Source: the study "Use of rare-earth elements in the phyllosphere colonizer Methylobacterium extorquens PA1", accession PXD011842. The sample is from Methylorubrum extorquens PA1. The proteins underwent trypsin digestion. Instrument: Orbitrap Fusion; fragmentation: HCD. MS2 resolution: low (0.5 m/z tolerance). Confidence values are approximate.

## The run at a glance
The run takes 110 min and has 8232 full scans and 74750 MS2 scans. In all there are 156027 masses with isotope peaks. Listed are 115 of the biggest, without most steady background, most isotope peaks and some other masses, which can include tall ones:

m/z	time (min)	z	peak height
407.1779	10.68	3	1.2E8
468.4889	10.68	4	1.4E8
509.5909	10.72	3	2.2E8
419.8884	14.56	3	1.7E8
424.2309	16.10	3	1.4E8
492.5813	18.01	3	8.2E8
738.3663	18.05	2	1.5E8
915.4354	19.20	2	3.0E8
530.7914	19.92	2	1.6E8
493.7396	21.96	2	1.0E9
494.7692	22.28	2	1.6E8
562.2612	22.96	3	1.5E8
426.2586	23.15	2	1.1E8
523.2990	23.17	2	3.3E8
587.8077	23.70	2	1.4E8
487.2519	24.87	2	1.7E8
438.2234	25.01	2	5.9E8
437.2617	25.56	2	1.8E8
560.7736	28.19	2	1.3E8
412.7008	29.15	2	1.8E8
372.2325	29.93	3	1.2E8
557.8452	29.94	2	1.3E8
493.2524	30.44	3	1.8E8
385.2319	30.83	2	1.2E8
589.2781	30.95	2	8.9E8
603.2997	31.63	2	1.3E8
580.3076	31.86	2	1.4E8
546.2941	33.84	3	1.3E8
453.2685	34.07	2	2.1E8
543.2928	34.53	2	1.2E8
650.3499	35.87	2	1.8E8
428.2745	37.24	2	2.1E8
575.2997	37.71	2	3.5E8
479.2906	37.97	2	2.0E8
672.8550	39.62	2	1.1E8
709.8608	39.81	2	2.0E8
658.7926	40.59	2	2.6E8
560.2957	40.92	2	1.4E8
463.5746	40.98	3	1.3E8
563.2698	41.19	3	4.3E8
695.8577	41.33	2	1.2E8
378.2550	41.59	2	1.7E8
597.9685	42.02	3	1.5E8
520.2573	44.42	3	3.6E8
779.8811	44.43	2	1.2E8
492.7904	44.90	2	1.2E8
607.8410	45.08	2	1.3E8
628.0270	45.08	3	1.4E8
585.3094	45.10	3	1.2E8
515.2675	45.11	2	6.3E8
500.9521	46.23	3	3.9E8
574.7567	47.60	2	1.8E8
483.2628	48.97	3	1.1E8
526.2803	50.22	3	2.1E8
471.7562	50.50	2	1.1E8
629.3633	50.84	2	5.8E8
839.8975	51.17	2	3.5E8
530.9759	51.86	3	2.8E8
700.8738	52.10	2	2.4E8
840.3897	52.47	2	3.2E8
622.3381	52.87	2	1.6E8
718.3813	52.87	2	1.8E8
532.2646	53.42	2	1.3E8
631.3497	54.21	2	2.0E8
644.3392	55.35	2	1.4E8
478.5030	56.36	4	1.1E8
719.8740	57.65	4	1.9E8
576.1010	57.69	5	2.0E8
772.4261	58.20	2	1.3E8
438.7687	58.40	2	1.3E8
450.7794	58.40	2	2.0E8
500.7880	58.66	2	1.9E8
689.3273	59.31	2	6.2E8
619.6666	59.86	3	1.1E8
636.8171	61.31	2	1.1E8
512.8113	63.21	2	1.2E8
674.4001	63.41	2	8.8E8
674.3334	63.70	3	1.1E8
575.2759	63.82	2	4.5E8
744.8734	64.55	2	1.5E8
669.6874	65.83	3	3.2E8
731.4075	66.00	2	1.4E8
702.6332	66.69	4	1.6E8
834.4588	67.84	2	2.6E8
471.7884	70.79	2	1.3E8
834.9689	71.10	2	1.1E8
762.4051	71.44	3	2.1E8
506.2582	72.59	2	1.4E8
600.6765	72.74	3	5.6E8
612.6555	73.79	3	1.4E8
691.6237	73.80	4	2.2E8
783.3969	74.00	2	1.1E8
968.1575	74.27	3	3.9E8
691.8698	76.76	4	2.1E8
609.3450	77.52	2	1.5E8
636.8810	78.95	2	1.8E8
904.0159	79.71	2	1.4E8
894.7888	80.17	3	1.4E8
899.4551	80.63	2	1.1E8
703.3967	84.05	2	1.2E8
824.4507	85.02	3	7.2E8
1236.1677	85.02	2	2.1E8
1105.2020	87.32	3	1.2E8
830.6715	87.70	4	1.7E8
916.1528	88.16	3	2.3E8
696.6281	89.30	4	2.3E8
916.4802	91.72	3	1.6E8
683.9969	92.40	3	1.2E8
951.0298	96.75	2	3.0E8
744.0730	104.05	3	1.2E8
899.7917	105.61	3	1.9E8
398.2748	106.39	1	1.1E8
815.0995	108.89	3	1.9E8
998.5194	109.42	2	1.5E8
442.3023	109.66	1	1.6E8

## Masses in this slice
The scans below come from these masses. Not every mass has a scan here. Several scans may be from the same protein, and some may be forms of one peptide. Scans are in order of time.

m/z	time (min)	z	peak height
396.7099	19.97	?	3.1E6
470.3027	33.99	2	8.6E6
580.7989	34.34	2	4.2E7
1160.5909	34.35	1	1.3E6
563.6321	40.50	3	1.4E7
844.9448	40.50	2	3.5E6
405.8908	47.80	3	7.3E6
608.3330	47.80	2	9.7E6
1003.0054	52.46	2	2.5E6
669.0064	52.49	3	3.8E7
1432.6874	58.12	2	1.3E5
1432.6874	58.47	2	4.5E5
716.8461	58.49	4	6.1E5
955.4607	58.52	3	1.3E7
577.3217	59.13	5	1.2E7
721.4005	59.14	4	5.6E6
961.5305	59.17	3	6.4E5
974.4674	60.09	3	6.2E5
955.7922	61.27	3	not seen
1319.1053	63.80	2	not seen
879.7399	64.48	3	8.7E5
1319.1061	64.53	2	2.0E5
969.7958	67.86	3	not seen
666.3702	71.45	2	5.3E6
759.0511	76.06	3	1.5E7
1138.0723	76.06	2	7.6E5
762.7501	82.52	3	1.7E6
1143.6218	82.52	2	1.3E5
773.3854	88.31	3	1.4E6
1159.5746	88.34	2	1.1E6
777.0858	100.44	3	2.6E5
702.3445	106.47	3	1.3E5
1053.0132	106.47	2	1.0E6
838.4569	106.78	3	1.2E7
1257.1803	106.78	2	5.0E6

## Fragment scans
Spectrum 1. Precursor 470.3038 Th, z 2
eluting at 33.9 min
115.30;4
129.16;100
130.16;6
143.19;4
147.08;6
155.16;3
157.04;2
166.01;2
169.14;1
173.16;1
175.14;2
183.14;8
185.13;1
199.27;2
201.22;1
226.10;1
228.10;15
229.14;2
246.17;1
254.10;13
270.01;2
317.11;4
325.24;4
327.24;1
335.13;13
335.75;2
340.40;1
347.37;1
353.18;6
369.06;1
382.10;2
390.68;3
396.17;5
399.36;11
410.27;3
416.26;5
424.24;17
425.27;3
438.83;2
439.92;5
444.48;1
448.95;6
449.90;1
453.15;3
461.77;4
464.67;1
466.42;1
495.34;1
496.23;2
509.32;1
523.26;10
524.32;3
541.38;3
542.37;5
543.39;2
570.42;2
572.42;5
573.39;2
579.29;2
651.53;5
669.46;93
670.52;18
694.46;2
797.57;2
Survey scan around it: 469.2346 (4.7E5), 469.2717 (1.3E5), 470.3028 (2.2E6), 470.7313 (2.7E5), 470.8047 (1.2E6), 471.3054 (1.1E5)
Fragment ions:
* 147.08 = y1 +K
* 317.11 = y3 +AV
* 416.26 = y4 +V
* 572.42 = y6 +GV
* 669.46 = y7 +P
* 335.13 = y7^2
* 399.36 = y8^2 +K
* 143.19 = b1 +(carb)-V
* 425.27 = b4 +KPG
* 524.32 = b5 +V
* 694.46 = b7 +VA
* 129.16 = y1-H2O
* 228.10 = y2-H2O
* 254.10 = b2-NH3
* 573.39 = y6 13C
* 670.52 = y7 13C
Match: (carb)-VKPGVVAVK
Chance of being right: 90%
From: Probable periplasmic serine endoprotease DegP-like (degP, A0A1P8QMN7, Methylorubrum extorquens)

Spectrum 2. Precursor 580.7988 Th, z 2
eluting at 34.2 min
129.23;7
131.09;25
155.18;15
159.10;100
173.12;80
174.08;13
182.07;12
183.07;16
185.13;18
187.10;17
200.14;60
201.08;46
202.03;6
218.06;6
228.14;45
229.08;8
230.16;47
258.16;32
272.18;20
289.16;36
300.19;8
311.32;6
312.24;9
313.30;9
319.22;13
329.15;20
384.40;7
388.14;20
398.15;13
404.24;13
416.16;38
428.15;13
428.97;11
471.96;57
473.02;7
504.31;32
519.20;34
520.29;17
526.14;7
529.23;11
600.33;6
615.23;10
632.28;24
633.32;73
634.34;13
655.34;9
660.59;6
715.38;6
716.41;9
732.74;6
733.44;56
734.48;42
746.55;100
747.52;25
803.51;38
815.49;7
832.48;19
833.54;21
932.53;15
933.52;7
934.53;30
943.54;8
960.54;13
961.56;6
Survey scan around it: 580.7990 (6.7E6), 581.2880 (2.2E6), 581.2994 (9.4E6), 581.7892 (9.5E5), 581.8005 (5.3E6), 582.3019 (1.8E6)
Fragment ions:
* 289.16 = y2 +NR
* 404.24 = y3 +D
* 519.20 = y4 +D
* 632.28 = y5 +L
* 733.44 = y6 +T
* 832.48 = y7 +V
* 960.54 = y8 +Q
* 329.15 = b3 +TVQ
* 428.15 = b4 +V
* 529.23 = b5 +T
* 272.18 = y2-NH3
* 615.23 = y5-NH3
* 715.38 = y6-H2O
* 815.49 = y7-NH3
* 183.07 = b2-H2O
* 311.32 = b3-H2O
* 312.24 = b3-NH3
* 173.12 = a2
* 961.56 = y8 13C
Match: TVQVTLDDNR
Chance of being right: 99%
From: Probable periplasmic serine endoprotease DegP-like (degP, A0A1P8QMN7, Methylorubrum extorquens)

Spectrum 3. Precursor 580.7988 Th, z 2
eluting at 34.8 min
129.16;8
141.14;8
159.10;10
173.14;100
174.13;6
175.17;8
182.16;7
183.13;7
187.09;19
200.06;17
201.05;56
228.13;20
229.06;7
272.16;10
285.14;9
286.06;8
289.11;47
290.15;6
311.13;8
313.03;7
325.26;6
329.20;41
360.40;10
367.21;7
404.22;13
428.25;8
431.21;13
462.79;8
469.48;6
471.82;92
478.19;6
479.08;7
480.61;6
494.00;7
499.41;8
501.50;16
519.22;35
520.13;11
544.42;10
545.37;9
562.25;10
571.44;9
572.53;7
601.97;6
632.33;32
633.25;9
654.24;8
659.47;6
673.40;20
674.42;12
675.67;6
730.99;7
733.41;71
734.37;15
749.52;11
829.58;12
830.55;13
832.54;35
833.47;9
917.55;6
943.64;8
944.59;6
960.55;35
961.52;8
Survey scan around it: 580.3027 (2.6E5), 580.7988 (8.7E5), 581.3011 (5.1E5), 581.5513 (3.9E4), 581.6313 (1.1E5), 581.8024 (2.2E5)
The same precursor as scan 2. Recurring here: scan 2's b4, y2, y3, y4, y5, y6, y7 and y8.
Fragment ions:
* 175.17 = y1 +R
* 289.11 = y2 +N
* 404.22 = y3 +D
* 519.22 = y4 +D
* 632.33 = y5 +L
* 733.41 = y6 +T
* 367.21 = y6^2
* 832.54 = y7 +V
* 960.55 = y8 +Q
* 201.05 = b2 +TV
* 329.20 = b3 +Q
* 428.25 = b4 +V
* 272.16 = y2-NH3
* 183.13 = b2-H2O
* 311.13 = b3-H2O
* 173.14 = a2
* 520.13 = y4 13C
* 633.25 = y5 13C
* 734.37 = y6 13C
* 833.47 = y7 13C
* 961.52 = y8 13C
Match: TVQVTLDDNR
Chance of being right: 99%
From: Probable periplasmic serine endoprotease DegP-like (degP, A0A1P8QMN7, Methylorubrum extorquens)

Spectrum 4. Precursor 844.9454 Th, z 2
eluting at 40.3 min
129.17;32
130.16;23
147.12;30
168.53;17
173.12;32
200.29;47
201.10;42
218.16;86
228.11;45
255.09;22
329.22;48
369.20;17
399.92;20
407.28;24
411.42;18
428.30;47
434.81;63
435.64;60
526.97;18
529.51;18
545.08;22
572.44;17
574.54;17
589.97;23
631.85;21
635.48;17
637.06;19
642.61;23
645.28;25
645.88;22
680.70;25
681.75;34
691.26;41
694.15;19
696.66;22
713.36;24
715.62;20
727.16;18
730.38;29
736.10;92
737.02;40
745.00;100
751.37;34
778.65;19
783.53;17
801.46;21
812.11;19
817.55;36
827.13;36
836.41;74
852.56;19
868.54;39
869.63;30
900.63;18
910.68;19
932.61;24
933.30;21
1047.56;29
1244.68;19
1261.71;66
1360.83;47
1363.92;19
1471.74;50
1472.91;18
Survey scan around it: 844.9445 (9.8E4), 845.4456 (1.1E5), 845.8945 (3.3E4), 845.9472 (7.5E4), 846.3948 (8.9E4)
Compared with scan 2, the neutral mass is about 528.29 Da heavier. Recurring here: scan 2's b3 and b4. Moved by the same mass: scan 2's y2 to 817.55 (y7 here), y3 to 932.61 (y8 here), y4 to 1047.56 (y9 here), y6 to 1261.71 (y11 here), y7 to 1360.83 (y12 here).
Fragment ions:
* 147.12 = y1 +K
* 218.16 = y2 +A
* 817.55 = y7
* 932.61 = y8 +D
* 1047.56 = y9 +D
* 1261.71 = y11 +TL
* 1360.83 = y12 +V
* 745.00 = y13^2 +Q
* 329.22 = b3 +TVQ
* 428.30 = b4 +V
* 642.61 = b6 +TL
* 1471.74 = b13
* 129.17 = y1-H2O
* 1244.68 = y11-NH3
* 173.12 = a2
* 836.41 = prec-H2O^2
* 1472.91 = b13 13C
Match: TVQVTLDDNRTLDAK
Chance of being right: 99%
From: Probable periplasmic serine endoprotease DegP-like (degP, A0A1P8QMN7, Methylorubrum extorquens)

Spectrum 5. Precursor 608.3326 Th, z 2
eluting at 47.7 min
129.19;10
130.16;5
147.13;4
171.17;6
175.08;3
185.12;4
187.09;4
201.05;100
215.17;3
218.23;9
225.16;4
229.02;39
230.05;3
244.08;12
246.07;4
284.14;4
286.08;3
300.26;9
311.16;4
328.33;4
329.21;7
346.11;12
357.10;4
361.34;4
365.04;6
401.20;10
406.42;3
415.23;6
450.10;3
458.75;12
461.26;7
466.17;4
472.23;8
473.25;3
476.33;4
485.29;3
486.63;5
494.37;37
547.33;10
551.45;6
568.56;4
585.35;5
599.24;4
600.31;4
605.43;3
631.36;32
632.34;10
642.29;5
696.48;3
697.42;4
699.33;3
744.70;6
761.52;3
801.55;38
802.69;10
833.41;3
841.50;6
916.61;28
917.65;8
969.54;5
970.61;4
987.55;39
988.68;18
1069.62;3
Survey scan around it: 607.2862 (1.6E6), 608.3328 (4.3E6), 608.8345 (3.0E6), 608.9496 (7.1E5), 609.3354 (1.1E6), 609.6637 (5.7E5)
Fragment ions:
* 147.13 = y1 +K
* 218.23 = y2 +A
* 346.11 = y3 +K
* 461.26 = y4 +D
* 631.36 = y6 +GL
* 801.55 = y8 +GL
* 401.20 = y8^2
* 916.61 = y9 +D
* 458.75 = y9^2
* 987.55 = y10 +A
* 494.37 = y10^2
* 229.02 = b2 +DI
* 300.26 = b3 +A
* 415.23 = b4 +D
* 472.23 = b5 +G
* 585.35 = b6 +L
* 642.29 = b7 +G
* 1069.62 = b11
* 129.19 = y1-H2O
* 328.33 = y3-H2O
* 329.21 = y3-NH3
* 969.54 = y10-H2O
* 201.05 = a2
* 473.25 = b5 13C
* 632.34 = y6 13C
* 802.69 = y8 13C
* 917.65 = y9 13C
* 988.68 = y10 13C
Match: DIADGLGLDKAK
Chance of being right: 99%
From: Probable periplasmic serine endoprotease DegP-like (degP, A0A1P8QMN7, Methylorubrum extorquens)

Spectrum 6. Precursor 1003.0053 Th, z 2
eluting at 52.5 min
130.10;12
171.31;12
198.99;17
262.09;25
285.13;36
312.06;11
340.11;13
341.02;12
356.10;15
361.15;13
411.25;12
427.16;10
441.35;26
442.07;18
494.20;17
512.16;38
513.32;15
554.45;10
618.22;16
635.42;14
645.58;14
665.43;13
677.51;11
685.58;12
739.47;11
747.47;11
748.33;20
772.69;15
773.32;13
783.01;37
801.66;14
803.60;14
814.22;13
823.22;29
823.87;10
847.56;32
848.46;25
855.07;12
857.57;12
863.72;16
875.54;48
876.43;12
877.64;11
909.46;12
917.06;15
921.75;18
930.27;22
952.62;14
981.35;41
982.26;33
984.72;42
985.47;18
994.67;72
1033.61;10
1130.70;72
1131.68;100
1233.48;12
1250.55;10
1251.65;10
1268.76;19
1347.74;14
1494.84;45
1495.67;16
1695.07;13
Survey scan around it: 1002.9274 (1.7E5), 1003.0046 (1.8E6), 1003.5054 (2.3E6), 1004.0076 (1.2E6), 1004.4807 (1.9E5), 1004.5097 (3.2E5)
Fragment ions:
* 262.09 = y2 +DK
* 361.15 = y3 +V
* 645.58 = y6 +ANV
* 1033.61 = y10
* 1130.70 = y11 +P
* 747.47 = y14^2 +PEH
* 783.01 = y15^2 +A
* 847.56 = y16^2 +E
* 952.62 = y18^2 +PI
* 198.99 = b2 +TP
* 312.06 = b3 +I
* 441.35 = b4 +E
* 512.16 = b5 +A
* 875.54 = b8 +PEH
* 823.22 = b16^2
* 930.27 = b18^2 +VD
* 130.10 = y1-NH3
* 1250.55 = y12-NH3
* 494.20 = b5-H2O
* 857.57 = b8-H2O
* 171.31 = a2
* 513.32 = b5 13C
* 876.43 = b8 13C
Match: TPIEAPEHPPGSFANVVDK
Chance of being right: 99%
From: Probable periplasmic serine endoprotease DegP-like (degP, A0A1P8QMN7, Methylorubrum extorquens)

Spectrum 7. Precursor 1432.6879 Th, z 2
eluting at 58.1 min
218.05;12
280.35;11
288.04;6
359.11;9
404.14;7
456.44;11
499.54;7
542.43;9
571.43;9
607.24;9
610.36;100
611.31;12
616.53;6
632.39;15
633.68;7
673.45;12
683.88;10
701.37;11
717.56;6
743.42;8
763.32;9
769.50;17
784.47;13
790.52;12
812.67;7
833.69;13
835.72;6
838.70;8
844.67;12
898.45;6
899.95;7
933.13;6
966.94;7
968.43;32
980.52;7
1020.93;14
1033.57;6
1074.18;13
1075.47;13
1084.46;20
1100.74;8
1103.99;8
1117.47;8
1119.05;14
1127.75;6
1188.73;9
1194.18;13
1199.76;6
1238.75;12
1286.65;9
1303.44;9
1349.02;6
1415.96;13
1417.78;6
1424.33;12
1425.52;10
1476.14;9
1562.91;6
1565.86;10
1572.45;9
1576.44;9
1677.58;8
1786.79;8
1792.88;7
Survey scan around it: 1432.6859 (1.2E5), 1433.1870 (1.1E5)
Fragment ions:
* 288.04 = y2 +LR
* 610.36 = y5 +PPQ
* 456.44 = b4
* 1188.73 = b11
* 1303.44 = b12 +D
* 1786.79 = b18
* 1286.65 = b12-NH3
* 542.43 = a5
* 611.31 = y5 13C
Match: VKLDNSADDDDDSAGGPNLQQVPPQLR
Chance of being right: 60%
From: Probable periplasmic serine endoprotease DegP-like (degP, A0A1P8QMN7, Methylorubrum extorquens), if the peptide is right

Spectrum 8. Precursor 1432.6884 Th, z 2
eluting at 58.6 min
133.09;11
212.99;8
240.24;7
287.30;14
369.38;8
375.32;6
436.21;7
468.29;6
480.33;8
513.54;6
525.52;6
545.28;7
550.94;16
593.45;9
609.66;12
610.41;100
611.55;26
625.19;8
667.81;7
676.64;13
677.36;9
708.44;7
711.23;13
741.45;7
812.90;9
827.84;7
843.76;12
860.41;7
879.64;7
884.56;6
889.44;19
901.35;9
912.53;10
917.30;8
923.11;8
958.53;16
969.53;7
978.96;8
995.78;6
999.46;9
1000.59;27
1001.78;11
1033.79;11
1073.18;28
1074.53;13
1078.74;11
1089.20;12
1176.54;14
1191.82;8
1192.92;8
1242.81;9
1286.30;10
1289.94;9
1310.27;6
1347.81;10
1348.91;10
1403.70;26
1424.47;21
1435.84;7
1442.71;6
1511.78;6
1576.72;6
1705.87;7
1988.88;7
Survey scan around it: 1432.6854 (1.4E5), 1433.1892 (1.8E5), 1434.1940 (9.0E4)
Fragment ions:
* 513.54 = y4
* 610.41 = y5 +P
* 1078.74 = y9
* 1289.94 = y11 +PN
* 1403.70 = y13 +GG
* 843.76 = b8
* 958.53 = b9 +D
* 1176.54 = b23^2
* 593.45 = y5-NH3
* 1310.27 = y25-H2O^2
* 711.23 = b7-NH3
* 611.55 = y5 13C
Match: VKLDNSADDDDDSAGGPNLQQVPPQLR
Chance of being right: 90%
From: Probable periplasmic serine endoprotease DegP-like (degP, A0A1P8QMN7, Methylorubrum extorquens)

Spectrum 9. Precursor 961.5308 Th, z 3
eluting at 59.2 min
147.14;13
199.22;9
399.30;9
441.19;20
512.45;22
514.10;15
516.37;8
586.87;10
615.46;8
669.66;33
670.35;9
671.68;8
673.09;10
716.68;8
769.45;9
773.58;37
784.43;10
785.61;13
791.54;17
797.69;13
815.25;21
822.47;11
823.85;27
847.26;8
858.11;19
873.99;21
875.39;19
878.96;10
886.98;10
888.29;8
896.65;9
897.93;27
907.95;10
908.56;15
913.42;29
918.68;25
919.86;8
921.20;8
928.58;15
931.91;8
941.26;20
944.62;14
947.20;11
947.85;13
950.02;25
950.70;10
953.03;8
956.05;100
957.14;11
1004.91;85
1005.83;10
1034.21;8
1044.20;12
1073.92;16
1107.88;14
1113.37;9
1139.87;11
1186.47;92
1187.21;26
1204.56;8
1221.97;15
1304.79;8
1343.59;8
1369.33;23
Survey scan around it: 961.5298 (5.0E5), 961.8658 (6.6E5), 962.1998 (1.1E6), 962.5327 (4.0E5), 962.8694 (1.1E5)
Compared with scan 6, the neutral mass is about 877.57 Da heavier. Recurring here: scan 6's b2, b4, b5 and b8. Shifted by that mass, divided by the ion's charge: that scan's y2 to 1139.87 (y11 here), y14^2 to 1186.47 (y23^2 here), y15^2 to 1221.97 (y24^2 here).
Fragment ions:
* 147.14 = y1 +K
* 797.69 = y8
* 896.65 = y9 +V
* 1139.87 = y11 +DK
* 878.96 = y17^2
* 907.95 = y18^2 +G
* 1004.91 = y20^2 +PP
* 670.35 = y20^3
* 1186.47 = y23^2 +PEH
* 1221.97 = y24^2 +A
* 858.11 = y25^3 +E
* 199.22 = b2 +TP
* 441.19 = b4 +IE
* 512.45 = b5 +A
* 875.39 = b8 +PEH
* 716.68 = b14^2
* 773.58 = b15^2 +N
* 1107.88 = b21^2
* 921.20 = b18-H2O^2
* 399.30 = y4-NH3 or y8^2
* 669.66 = y7 or y13^2
Match: TPIEAPEHPPGSFANVVDKVKPGVVAVK
Chance of being right: 99%
From: Probable periplasmic serine endoprotease DegP-like (degP, A0A1P8QMN7, Methylorubrum extorquens)

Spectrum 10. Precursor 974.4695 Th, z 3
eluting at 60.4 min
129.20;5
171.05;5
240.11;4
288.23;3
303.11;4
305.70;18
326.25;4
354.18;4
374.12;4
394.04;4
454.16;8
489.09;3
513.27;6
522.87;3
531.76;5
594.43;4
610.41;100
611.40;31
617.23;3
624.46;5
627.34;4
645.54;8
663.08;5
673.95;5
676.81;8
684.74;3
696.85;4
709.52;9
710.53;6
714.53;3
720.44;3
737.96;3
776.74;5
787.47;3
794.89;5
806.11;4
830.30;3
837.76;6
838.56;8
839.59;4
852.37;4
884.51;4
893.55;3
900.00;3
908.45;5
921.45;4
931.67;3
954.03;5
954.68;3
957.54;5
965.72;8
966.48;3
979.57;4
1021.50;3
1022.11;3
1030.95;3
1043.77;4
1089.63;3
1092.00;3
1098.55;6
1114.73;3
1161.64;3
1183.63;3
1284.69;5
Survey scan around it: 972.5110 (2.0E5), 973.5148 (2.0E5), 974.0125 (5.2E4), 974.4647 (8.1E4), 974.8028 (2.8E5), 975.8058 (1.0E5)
Fragment ions:
* 288.23 = y2 +LR
* 610.41 = y5 +PPQ
* 305.70 = y5^2
* 709.52 = y6 +V
* 965.72 = y8 +QQ
* 645.54 = y11^2 +PNL
* 737.96 = y14^2 +AGG
* 838.56 = y16^2 +DS
* 954.03 = y18^2 +DD
* 627.34 = b5
* 714.53 = b6 +S
* 129.20 = a1
* 611.40 = y5 13C
* 710.53 = y6 13C
Match: (cam)-VKLDNSADDDDDSAGGPNLQQVPPQLR
Chance of being right: 65%
From: Probable periplasmic serine endoprotease DegP-like (degP, A0A1P8QMN7, Methylorubrum extorquens), if the peptide is right

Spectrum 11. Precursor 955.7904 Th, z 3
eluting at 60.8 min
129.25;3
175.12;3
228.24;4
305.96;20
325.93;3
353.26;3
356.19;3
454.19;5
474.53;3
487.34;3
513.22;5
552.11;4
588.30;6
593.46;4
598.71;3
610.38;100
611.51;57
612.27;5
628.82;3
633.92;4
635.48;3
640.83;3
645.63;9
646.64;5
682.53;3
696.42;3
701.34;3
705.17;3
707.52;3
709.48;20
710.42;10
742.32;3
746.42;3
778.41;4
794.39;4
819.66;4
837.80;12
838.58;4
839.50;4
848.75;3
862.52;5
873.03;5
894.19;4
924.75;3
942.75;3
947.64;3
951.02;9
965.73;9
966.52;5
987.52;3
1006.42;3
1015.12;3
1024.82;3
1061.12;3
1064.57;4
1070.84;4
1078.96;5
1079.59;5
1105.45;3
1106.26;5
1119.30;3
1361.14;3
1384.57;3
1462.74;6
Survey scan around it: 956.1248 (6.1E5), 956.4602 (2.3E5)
Fragment ions:
* 175.12 = y1 +R
* 610.38 = y5
* 305.96 = y5^2
* 709.48 = y6 +V
* 837.80 = y7 +Q
* 965.73 = y8 +Q
* 228.24 = b2 +VK
* 951.02 = b19^2
* 1015.12 = b20^2 +Q
* 593.46 = y5-NH3
* 819.66 = y7-H2O
* 947.64 = y8-H2O
* 710.42 = y6 13C
Match: VKLDNSADDDDDSAGGPN(deam)LQQVPPQLR
Chance of being right: 25%
Lower-ranked matches: VKLDN(deam)SADDDDDSAGGPNLQQVPPQLR (confidence 25%); VKLDNSADDDDDSAGGPNLQ(deam)QVPPQLR (confidence 10%)
The fragments leave the site open.
From: Probable periplasmic serine endoprotease DegP-like (degP, A0A1P8QMN7, Methylorubrum extorquens), if the peptide is right

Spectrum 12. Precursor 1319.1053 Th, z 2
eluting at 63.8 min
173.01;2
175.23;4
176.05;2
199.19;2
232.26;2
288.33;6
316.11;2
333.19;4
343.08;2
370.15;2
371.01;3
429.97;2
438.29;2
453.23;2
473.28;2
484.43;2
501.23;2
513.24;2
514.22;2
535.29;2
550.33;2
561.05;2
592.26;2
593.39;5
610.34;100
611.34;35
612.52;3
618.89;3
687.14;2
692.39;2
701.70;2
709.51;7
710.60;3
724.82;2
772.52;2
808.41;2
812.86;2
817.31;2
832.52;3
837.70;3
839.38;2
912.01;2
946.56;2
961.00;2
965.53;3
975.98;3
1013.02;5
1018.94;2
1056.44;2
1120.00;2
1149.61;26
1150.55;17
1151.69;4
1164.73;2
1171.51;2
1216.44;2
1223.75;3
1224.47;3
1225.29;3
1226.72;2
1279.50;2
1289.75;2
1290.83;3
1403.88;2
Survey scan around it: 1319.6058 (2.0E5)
Against scan 8, the neutral mass is about 227.17 Da lighter. The peaks in common include that scan's y4, y5 and y13.
Fragment ions:
* 175.23 = y1 +R
* 288.33 = y2 +L
* 513.24 = y4 +PQ
* 610.34 = y5 +P
* 709.51 = y6 +V
* 837.70 = y7 +Q
* 965.53 = y8 +Q
* 1403.88 = y13
* 593.39 = y5-NH3
* 611.34 = y5 13C
* 710.60 = y6 13C
Match: LDNSADDDDDSAGGPNLQQVPPQLR
Chance of being right: 99%
From: Probable periplasmic serine endoprotease DegP-like (degP, A0A1P8QMN7, Methylorubrum extorquens)

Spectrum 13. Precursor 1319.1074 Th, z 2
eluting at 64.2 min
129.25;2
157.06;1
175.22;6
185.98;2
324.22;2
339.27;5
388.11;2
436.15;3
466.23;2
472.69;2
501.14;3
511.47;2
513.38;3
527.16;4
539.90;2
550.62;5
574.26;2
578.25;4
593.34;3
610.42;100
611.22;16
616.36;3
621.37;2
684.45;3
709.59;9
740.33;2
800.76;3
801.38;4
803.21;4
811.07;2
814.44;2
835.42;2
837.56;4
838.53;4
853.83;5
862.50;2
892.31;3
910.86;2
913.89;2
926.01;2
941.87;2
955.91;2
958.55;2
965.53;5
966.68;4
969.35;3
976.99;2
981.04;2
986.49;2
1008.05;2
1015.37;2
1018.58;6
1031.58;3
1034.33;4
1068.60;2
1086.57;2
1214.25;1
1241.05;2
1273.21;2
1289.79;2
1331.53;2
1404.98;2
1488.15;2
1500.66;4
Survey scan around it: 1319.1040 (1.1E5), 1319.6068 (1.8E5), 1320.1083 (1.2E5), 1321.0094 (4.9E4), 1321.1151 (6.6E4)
Same precursor as scan 12 and at about the same time. Shared peaks include that scan's y1, y4, y5, y6, y7 and y8.
Fragment ions:
* 175.22 = y1 +R
* 513.38 = y4 +PQL
* 610.42 = y5 +P
* 709.59 = y6 +V
* 837.56 = y7 +Q
* 965.53 = y8 +Q
* 1289.79 = y11 +PNL
* 501.14 = b5
* 616.36 = b6 +D
* 593.34 = y5-NH3
* 1331.53 = b14-NH3
* 966.68 = y8 13C
Match: LDNSADDDDDSAGGPNLQQVPPQLR
Chance of being right: 90%
From: Probable periplasmic serine endoprotease DegP-like (degP, A0A1P8QMN7, Methylorubrum extorquens)

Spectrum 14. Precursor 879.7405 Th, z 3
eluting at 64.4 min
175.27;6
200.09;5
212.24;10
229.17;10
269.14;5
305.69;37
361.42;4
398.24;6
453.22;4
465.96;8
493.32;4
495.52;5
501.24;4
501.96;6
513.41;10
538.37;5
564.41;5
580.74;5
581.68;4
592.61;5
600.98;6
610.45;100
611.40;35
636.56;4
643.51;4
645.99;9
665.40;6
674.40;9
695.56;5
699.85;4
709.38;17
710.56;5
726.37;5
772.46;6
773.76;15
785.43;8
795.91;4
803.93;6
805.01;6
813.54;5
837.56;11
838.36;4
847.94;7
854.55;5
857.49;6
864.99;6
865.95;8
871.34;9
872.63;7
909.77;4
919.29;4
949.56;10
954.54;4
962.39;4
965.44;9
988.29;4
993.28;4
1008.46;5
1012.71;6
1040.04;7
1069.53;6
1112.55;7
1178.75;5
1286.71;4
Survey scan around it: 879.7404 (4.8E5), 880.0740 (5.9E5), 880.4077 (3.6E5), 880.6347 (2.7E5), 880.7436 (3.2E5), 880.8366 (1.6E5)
The same neutral mass as scan 13, in a different charge state and at about the same time. Shared peaks include that scan's b5, y1, y4, y5, y6 and y7.
Fragment ions:
* 175.27 = y1 +R
* 513.41 = y4 +PQL
* 610.45 = y5 +P
* 305.69 = y5^2
* 709.38 = y6 +V
* 837.56 = y7 +Q
* 229.17 = b2 +LD
* 501.24 = b5 +NSA
* 611.40 = y5 13C
* 710.56 = y6 13C
Match: LDNSADDDDDSAGGPNLQQVPPQLR
Chance of being right: 90%
From: Probable periplasmic serine endoprotease DegP-like (degP, A0A1P8QMN7, Methylorubrum extorquens)

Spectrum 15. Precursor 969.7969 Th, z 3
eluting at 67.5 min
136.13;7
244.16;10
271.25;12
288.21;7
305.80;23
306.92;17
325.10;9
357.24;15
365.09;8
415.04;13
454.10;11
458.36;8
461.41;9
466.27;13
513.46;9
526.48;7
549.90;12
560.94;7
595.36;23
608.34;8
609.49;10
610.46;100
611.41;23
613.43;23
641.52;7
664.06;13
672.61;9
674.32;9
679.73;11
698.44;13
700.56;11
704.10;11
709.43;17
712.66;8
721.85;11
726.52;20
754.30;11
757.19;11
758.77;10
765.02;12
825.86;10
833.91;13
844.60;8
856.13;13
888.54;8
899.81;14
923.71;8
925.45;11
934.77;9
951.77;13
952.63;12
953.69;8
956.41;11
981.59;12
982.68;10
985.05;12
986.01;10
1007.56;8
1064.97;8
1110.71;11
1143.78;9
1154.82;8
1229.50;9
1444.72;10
Fragment ions:
* 288.21 = y2 +LR
* 513.46 = y4 +PQ
* 610.46 = y5 +P
* 305.80 = y5^2
* 709.43 = y6 +V
* 271.25 = b2 +(carb)-VK
* 136.13 = b2^2
* 613.43 = b5 +LDN
* 700.56 = b6 +S
* 595.36 = b5-H2O
* 611.41 = y5 13C
Match: (carb)-VKLDNSADDDDDSAGGPNLQQVPPQLR
Chance of being right: 30%
Lower-ranked matches: VK(carb)LDNSADDDDDSAGGPNLQQVPPQLR (confidence 10%)
The fragments leave the site open.
From: Probable periplasmic serine endoprotease DegP-like (degP, A0A1P8QMN7, Methylorubrum extorquens), if the peptide is right

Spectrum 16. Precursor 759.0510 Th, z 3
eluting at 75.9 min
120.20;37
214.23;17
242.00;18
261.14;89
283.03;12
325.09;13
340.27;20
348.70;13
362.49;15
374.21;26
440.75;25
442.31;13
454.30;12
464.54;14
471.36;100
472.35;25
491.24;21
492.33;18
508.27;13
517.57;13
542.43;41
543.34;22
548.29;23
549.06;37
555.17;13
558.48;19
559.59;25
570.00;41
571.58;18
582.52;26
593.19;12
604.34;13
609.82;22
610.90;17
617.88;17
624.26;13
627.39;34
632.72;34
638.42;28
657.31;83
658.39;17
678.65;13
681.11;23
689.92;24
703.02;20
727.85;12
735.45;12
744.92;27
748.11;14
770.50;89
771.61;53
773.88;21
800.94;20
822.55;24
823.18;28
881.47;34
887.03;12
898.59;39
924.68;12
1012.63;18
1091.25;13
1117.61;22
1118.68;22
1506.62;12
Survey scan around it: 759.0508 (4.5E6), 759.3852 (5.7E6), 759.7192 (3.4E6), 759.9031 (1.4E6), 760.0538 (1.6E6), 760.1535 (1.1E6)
Fragment ions:
* 261.14 = y2 +NK
* 374.21 = y3 +I
* 471.36 = y4 +P
* 542.43 = y5 +A
* 657.31 = y6 +D
* 770.50 = y7 +I
* 898.59 = y8 +Q
* 214.23 = b2 +GR
* 442.31 = b4 +DI
* 627.39 = b7 +GAG
* 1117.61 = b11
* 559.59 = b11^2
* 632.72 = b12^2 +F
* 454.30 = y4-NH3
* 800.94 = b15-H2O^2
* 120.20 = imm(F)
* 472.35 = y4 13C
* 658.39 = y6 13C
* 771.61 = y7 13C
Match: GRDIGAGPYDDFLQIDAPINK
Chance of being right: 99%
From: Probable periplasmic serine endoprotease DegP-like (degP, A0A1P8QMN7, Methylorubrum extorquens)

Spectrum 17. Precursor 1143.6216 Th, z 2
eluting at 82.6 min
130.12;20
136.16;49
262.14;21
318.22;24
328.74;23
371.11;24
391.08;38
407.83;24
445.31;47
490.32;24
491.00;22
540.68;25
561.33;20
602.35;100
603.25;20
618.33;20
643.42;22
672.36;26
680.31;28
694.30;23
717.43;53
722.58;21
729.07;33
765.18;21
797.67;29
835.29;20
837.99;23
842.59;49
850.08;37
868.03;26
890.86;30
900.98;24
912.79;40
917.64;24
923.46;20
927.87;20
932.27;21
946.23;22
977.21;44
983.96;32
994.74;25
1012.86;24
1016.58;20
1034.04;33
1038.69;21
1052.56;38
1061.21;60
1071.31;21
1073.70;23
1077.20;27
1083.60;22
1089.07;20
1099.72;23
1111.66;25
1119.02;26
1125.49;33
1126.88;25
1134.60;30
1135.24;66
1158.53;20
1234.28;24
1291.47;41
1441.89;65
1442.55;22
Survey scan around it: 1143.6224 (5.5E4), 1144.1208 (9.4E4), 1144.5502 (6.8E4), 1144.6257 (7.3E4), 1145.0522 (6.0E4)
Fragment ions:
* 262.14 = y2 +DK
* 602.35 = y6
* 1016.58 = y10
* 1441.89 = y14
* 835.29 = y16^2 +VQ
* 977.21 = y19^2 +GVQ
* 1034.04 = y20^2 +L
* 391.08 = b4
* 490.32 = b5 +V
* 618.33 = b6 +Q
* 130.12 = y1-NH3
* 717.43 = y7 or b7
* 1134.60 = prec-H2O^2
* 136.16 = imm(Y)
* 603.25 = y6 13C
Match: GYLGVQVQPVTKDIADGLGLDK
Chance of being right: 99%
From: Probable periplasmic serine endoprotease DegP-like (degP, A0A1P8QMN7, Methylorubrum extorquens)

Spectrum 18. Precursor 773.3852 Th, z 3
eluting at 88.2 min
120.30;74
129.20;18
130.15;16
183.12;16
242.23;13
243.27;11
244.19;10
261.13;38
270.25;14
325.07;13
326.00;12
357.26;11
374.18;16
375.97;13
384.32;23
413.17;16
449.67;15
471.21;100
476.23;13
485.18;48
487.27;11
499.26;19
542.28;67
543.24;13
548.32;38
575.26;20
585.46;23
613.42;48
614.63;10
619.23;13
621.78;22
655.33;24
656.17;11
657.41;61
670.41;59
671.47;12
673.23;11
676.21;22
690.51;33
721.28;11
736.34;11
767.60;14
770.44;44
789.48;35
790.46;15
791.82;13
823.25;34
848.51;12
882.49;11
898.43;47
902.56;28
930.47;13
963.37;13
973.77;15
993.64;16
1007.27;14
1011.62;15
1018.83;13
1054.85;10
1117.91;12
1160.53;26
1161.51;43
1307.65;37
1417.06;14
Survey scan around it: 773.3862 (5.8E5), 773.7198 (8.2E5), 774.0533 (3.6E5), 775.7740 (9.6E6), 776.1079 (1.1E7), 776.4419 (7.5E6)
Relative to scan 16, the neutral mass is about 43.00 Da heavier. Shared peaks include scan 16's y2, y3, y4, y6, y7 and y8. Shifted by that mass: that scan's b4 to 485.18, b7 to 670.41, b11 to 1160.53.
Fragment ions:
* 261.13 = y2 +NK
* 374.18 = y3 +I
* 471.21 = y4 +P
* 657.41 = y6 +DA
* 770.44 = y7 +I
* 898.43 = y8 +Q
* 449.67 = y8^2
* 1011.62 = y9 +L
* 485.18 = b4
* 613.42 = b6 +GA
* 670.41 = b7 +G
* 384.32 = b8^2 +P
* 930.47 = b9 +Y
* 1160.53 = b11 +DD
* 1307.65 = b12 +F
* 357.26 = y3-NH3
* 993.64 = y9-H2O
* 129.20 = b2^2 or y1-H2O
* 542.28 = y5 or b5
* 120.30 = imm(F)
* 671.47 = b7 13C
Match: (carb)-GRDIGAGPYDDFLQIDAPINK
Chance of being right: 55%
From: Probable periplasmic serine endoprotease DegP-like (degP, A0A1P8QMN7, Methylorubrum extorquens), if the peptide is right

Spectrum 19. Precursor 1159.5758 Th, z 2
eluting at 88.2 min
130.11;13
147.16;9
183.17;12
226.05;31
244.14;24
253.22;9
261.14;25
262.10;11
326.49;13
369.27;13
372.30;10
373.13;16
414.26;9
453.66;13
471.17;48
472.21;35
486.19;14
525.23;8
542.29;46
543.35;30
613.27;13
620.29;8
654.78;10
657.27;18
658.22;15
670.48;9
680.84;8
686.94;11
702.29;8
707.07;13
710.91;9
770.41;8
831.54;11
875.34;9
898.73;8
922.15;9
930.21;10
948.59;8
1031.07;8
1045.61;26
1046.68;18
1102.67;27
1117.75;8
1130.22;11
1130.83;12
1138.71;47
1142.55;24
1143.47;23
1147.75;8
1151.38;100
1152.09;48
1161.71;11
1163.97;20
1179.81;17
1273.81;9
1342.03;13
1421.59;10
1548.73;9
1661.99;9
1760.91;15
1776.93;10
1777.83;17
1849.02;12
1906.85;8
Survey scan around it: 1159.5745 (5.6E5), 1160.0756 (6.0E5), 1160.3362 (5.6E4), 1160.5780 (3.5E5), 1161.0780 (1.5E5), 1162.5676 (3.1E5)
Relative to scan 16, the neutral mass is about 43.01 Da heavier. Recurring here: that scan's y2, y4, y6 and y7. Moved by the same mass: that scan's b7 to 670.48.
Fragment ions:
* 147.16 = y1 +K
* 261.14 = y2 +N
* 471.17 = y4 +PI
* 657.27 = y6 +DA
* 770.41 = y7 +I
* 1273.81 = y11
* 372.30 = b3 +(carb)-GRD
* 613.27 = b6 +IGA
* 670.48 = b7 +G
* 930.21 = b9 +PY
* 1045.61 = b10 +D
* 710.91 = b13^2 +DFL
* 1548.73 = b14 +Q
* 1661.99 = b15 +I
* 831.54 = b15^2
* 130.11 = y1-NH3
* 244.14 = y2-NH3
* 525.23 = b5-NH3
* 1142.55 = b11-H2O
* 542.29 = y5 or b5
* 1776.93 = y16 or b16
* 1151.38 = prec-NH3^2
* 1046.68 = b10 13C
Match: (carb)-GRDIGAGPYDDFLQIDAPINK
Chance of being right: 60%
From: Probable periplasmic serine endoprotease DegP-like (degP, A0A1P8QMN7, Methylorubrum extorquens), if the peptide is right

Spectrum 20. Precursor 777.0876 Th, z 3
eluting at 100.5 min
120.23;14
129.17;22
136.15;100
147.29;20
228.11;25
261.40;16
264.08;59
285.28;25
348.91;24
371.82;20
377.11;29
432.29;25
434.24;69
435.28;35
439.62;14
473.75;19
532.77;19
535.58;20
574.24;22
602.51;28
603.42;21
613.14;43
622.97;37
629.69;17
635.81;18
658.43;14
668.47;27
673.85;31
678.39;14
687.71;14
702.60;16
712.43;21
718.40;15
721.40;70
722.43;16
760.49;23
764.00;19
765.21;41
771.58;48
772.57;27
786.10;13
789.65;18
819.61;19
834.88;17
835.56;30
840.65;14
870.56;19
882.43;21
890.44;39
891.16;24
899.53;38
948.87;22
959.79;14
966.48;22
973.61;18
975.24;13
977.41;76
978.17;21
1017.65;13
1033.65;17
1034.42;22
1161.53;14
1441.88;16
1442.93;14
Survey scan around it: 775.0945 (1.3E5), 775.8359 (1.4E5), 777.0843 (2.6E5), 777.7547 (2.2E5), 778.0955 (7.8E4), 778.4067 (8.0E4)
Relative to scan 17, this peptide measures about 43.01 Da heavier. The peaks in common include that scan's y6, y14, y16^2, y19^2 and y20^2. Moved by the same mass: that scan's b4 to 434.24.
Fragment ions:
* 147.29 = y1 +K
* 432.29 = y4 +GLD
* 602.51 = y6 +GL
* 1441.88 = y14
* 721.40 = y14^2
* 834.88 = y16^2 +VQ
* 948.87 = y18^2 +VQ
* 977.41 = y19^2 +G
* 1033.65 = y20^2 +L
* 264.08 = b2 +(carb)-GY
* 377.11 = b3 +L
* 434.24 = b4 +G
* 760.49 = b7 +VQV
* 1034.42 = b20^2
* 129.17 = y1-H2O
* 712.43 = y14-H2O^2
* 870.56 = b8-H2O
* 136.15 = imm(Y)
* 1442.93 = y14 13C
Match: (carb)-GYLGVQVQPVTKDIADGLGLDK
Chance of being right: 90%
From: Probable periplasmic serine endoprotease DegP-like (degP, A0A1P8QMN7, Methylorubrum extorquens)

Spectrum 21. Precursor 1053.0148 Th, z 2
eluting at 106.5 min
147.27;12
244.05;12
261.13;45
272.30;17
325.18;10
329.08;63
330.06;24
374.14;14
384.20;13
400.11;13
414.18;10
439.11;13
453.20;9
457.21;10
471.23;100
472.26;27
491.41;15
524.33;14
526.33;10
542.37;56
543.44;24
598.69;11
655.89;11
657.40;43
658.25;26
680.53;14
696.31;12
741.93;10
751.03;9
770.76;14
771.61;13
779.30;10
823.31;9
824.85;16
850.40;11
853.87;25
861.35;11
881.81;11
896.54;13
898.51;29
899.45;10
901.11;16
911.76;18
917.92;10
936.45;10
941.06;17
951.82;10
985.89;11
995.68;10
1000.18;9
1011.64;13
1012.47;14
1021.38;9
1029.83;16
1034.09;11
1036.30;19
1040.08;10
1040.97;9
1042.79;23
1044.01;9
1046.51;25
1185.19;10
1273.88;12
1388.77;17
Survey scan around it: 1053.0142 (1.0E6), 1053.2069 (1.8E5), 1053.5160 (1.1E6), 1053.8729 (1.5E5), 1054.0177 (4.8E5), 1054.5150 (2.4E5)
Against scan 16, this peptide measures about 170.12 Da lighter. The peaks in common include that scan's y2, y3, y4, y5, y6 and y8. Shifted by that mass: scan 16's b4 to 272.30 (b2 here), b7 to 457.21 (b5 here).
Fragment ions:
* 147.27 = y1 +K
* 261.13 = y2 +N
* 374.14 = y3 +I
* 471.23 = y4 +P
* 542.37 = y5 +A
* 657.40 = y6 +D
* 898.51 = y8 +QI
* 1011.64 = y9 +L
* 1273.88 = y11 +DF
* 1388.77 = y12 +D
* 272.30 = b2 +(carb)-DI
* 329.08 = b3 +G
* 400.11 = b4 +A
* 457.21 = b5 +G
* 453.20 = y4-H2O
* 524.33 = y5-H2O
* 439.11 = b5-H2O
* 526.33 = a6
* 244.05 = a2 or y2-NH3
* 472.26 = y4 13C
* 543.44 = y5 13C
* 899.45 = y8 13C
Match: (carb)-DIGAGPYDDFLQIDAPINK
Chance of being right: 80%
From: Probable periplasmic serine endoprotease DegP-like (degP, A0A1P8QMN7, Methylorubrum extorquens), if the peptide is right

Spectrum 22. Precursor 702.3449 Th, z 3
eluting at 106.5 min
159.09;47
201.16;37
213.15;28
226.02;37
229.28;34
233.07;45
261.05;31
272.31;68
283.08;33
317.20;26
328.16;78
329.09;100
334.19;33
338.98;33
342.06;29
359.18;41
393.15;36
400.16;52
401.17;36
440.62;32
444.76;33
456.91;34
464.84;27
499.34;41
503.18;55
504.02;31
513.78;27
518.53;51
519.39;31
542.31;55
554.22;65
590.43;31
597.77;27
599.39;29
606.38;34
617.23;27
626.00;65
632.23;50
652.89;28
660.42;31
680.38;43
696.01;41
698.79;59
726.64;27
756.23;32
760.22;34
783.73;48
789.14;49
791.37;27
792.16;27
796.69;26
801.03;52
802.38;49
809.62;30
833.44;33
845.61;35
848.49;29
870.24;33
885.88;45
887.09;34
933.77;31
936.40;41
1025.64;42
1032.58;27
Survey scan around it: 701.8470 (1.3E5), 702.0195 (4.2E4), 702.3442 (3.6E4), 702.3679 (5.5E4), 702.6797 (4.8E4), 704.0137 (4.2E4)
Fragment ions:
* 261.05 = y2 +NK
* 542.31 = y5 +API
* 159.09 = b1 +(carb)-D
* 329.09 = b3 +IG
* 400.16 = b4 +A
* 554.22 = b6 +GP
Match: (carb)-DIGAGPYDDFLQIDAPINK
Chance of being right: 40%
From: Probable periplasmic serine endoprotease DegP-like (degP, A0A1P8QMN7, Methylorubrum extorquens), if the peptide is right

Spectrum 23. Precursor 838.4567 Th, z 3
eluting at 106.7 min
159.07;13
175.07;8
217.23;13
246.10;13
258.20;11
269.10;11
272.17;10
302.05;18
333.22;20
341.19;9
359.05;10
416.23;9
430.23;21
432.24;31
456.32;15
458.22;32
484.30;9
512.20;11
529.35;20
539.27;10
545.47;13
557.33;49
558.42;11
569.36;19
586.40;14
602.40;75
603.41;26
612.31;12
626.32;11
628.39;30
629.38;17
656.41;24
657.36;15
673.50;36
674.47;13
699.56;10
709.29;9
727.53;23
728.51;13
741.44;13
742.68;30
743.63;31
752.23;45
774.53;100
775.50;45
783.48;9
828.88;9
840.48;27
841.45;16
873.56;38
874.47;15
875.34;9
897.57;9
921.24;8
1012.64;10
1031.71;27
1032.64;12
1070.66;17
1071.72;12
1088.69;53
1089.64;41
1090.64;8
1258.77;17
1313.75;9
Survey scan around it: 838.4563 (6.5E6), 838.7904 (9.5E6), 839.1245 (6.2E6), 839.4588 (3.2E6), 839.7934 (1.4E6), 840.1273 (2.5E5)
Fragment ions:
* 175.07 = y1 +R
* 246.10 = y2 +A
* 333.22 = y3 +S
* 432.24 = y4 +V
* 545.47 = y5 +I
* 602.40 = y6 +G
* 673.50 = y7 +A
* 774.53 = y8 +T
* 873.56 = y9 +V
* 1031.71 = y11 +GT
* 1088.69 = y12 +G
* 1258.77 = y14 +GL
* 752.23 = y16^2 +PF
* 272.17 = b3 +VGD
* 458.22 = b4 +W
* 557.33 = b5 +V
* 656.41 = b6 +V
* 727.53 = b7 +A
* 840.48 = b8 +I
* 897.57 = b9 +G
* 1070.66 = y12-H2O
* 539.27 = b5-H2O
* 430.23 = a4
* 529.35 = a5
* 628.39 = b12^2 or a6
* 921.24 = b19^2 or y20-NH3^2
* 159.07 = imm(W)
* 558.42 = b5 13C
* 603.41 = y6 13C
* 674.47 = y7 13C
* 728.51 = b7 13C
* 775.50 = y8 13C
* 841.45 = b8 13C
* 874.47 = y9 13C
* 1032.64 = y11 13C
* 1071.72 = y12-H2O 13C
* 1089.64 = y12 13C
Match: VGDWVVAIGNPFGLGGTVTAGIVSAR
Chance of being right: 99%
From: Probable periplasmic serine endoprotease DegP-like (degP, A0A1P8QMN7, Methylorubrum extorquens)

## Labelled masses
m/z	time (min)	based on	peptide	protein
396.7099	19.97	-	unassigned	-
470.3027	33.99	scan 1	(carb)-VKPGVVAVK	degP
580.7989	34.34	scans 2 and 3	TVQVTLDDNR	degP
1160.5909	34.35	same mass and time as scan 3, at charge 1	TVQVTLDDNR	degP
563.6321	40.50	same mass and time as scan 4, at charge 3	TVQVTLDDNRTLDAK	degP
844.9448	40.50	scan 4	TVQVTLDDNRTLDAK	degP
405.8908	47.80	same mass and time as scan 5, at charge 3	DIADGLGLDKAK	degP
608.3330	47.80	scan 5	DIADGLGLDKAK	degP
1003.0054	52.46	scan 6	TPIEAPEHPPGSFANVVDK	degP
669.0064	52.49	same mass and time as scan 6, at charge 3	TPIEAPEHPPGSFANVVDK	degP
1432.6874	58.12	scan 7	VKLDNSADDDDDSAGGPNLQQVPPQLR (uncertain)	degP, if the peptide is right
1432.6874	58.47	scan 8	VKLDNSADDDDDSAGGPNLQQVPPQLR	degP
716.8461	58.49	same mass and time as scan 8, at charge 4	VKLDNSADDDDDSAGGPNLQQVPPQLR	degP
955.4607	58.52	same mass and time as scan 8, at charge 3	VKLDNSADDDDDSAGGPNLQQVPPQLR	degP
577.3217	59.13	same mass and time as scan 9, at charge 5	TPIEAPEHPPGSFANVVDKVKPGVVAVK	degP
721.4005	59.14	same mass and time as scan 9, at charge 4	TPIEAPEHPPGSFANVVDKVKPGVVAVK	degP
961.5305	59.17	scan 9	TPIEAPEHPPGSFANVVDKVKPGVVAVK	degP
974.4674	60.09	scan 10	(cam)-VKLDNSADDDDDSAGGPNLQQVPPQLR (uncertain)	degP, if the peptide is right
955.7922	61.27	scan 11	VKLDNSADDDDDSAGGPN(deam)LQQVPPQLR (only a guess)	degP, if the peptide is right
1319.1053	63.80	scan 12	LDNSADDDDDSAGGPNLQQVPPQLR	degP
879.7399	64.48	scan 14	LDNSADDDDDSAGGPNLQQVPPQLR	degP
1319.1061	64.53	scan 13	LDNSADDDDDSAGGPNLQQVPPQLR	degP
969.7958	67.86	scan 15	(carb)-VKLDNSADDDDDSAGGPNLQQVPPQLR (only a guess)	degP, if the peptide is right
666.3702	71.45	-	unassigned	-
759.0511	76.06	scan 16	GRDIGAGPYDDFLQIDAPINK	degP
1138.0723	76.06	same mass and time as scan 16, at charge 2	GRDIGAGPYDDFLQIDAPINK	degP
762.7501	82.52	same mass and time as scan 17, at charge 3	GYLGVQVQPVTKDIADGLGLDK	degP
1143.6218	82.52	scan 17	GYLGVQVQPVTKDIADGLGLDK	degP
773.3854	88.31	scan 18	(carb)-GRDIGAGPYDDFLQIDAPINK (uncertain)	degP, if the peptide is right
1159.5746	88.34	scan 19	(carb)-GRDIGAGPYDDFLQIDAPINK (uncertain)	degP, if the peptide is right
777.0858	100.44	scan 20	(carb)-GYLGVQVQPVTKDIADGLGLDK	degP
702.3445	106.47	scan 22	(carb)-DIGAGPYDDFLQIDAPINK (only a guess)	degP, if the peptide is right
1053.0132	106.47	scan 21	(carb)-DIGAGPYDDFLQIDAPINK (uncertain)	degP, if the peptide is right
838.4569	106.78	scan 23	VGDWVVAIGNPFGLGGTVTAGIVSAR	degP
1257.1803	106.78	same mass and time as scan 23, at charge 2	VGDWVVAIGNPFGLGGTVTAGIVSAR	degP

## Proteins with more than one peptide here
- Scans 1, 2, 3, 4, 5, 6, 8, 9, 12, 13, 14, 16, 17, 20 and 23: 11 peptides of Probable periplasmic serine endoprotease DegP-like (degP, A0A1P8QMN7, Methylorubrum extorquens). These scans cover residues 43-97, 149-163, 196-242 and 298-321 of its 503 residues. Scans 7, 10, 11, 15, 18, 19, 21 and 22 may belong here too.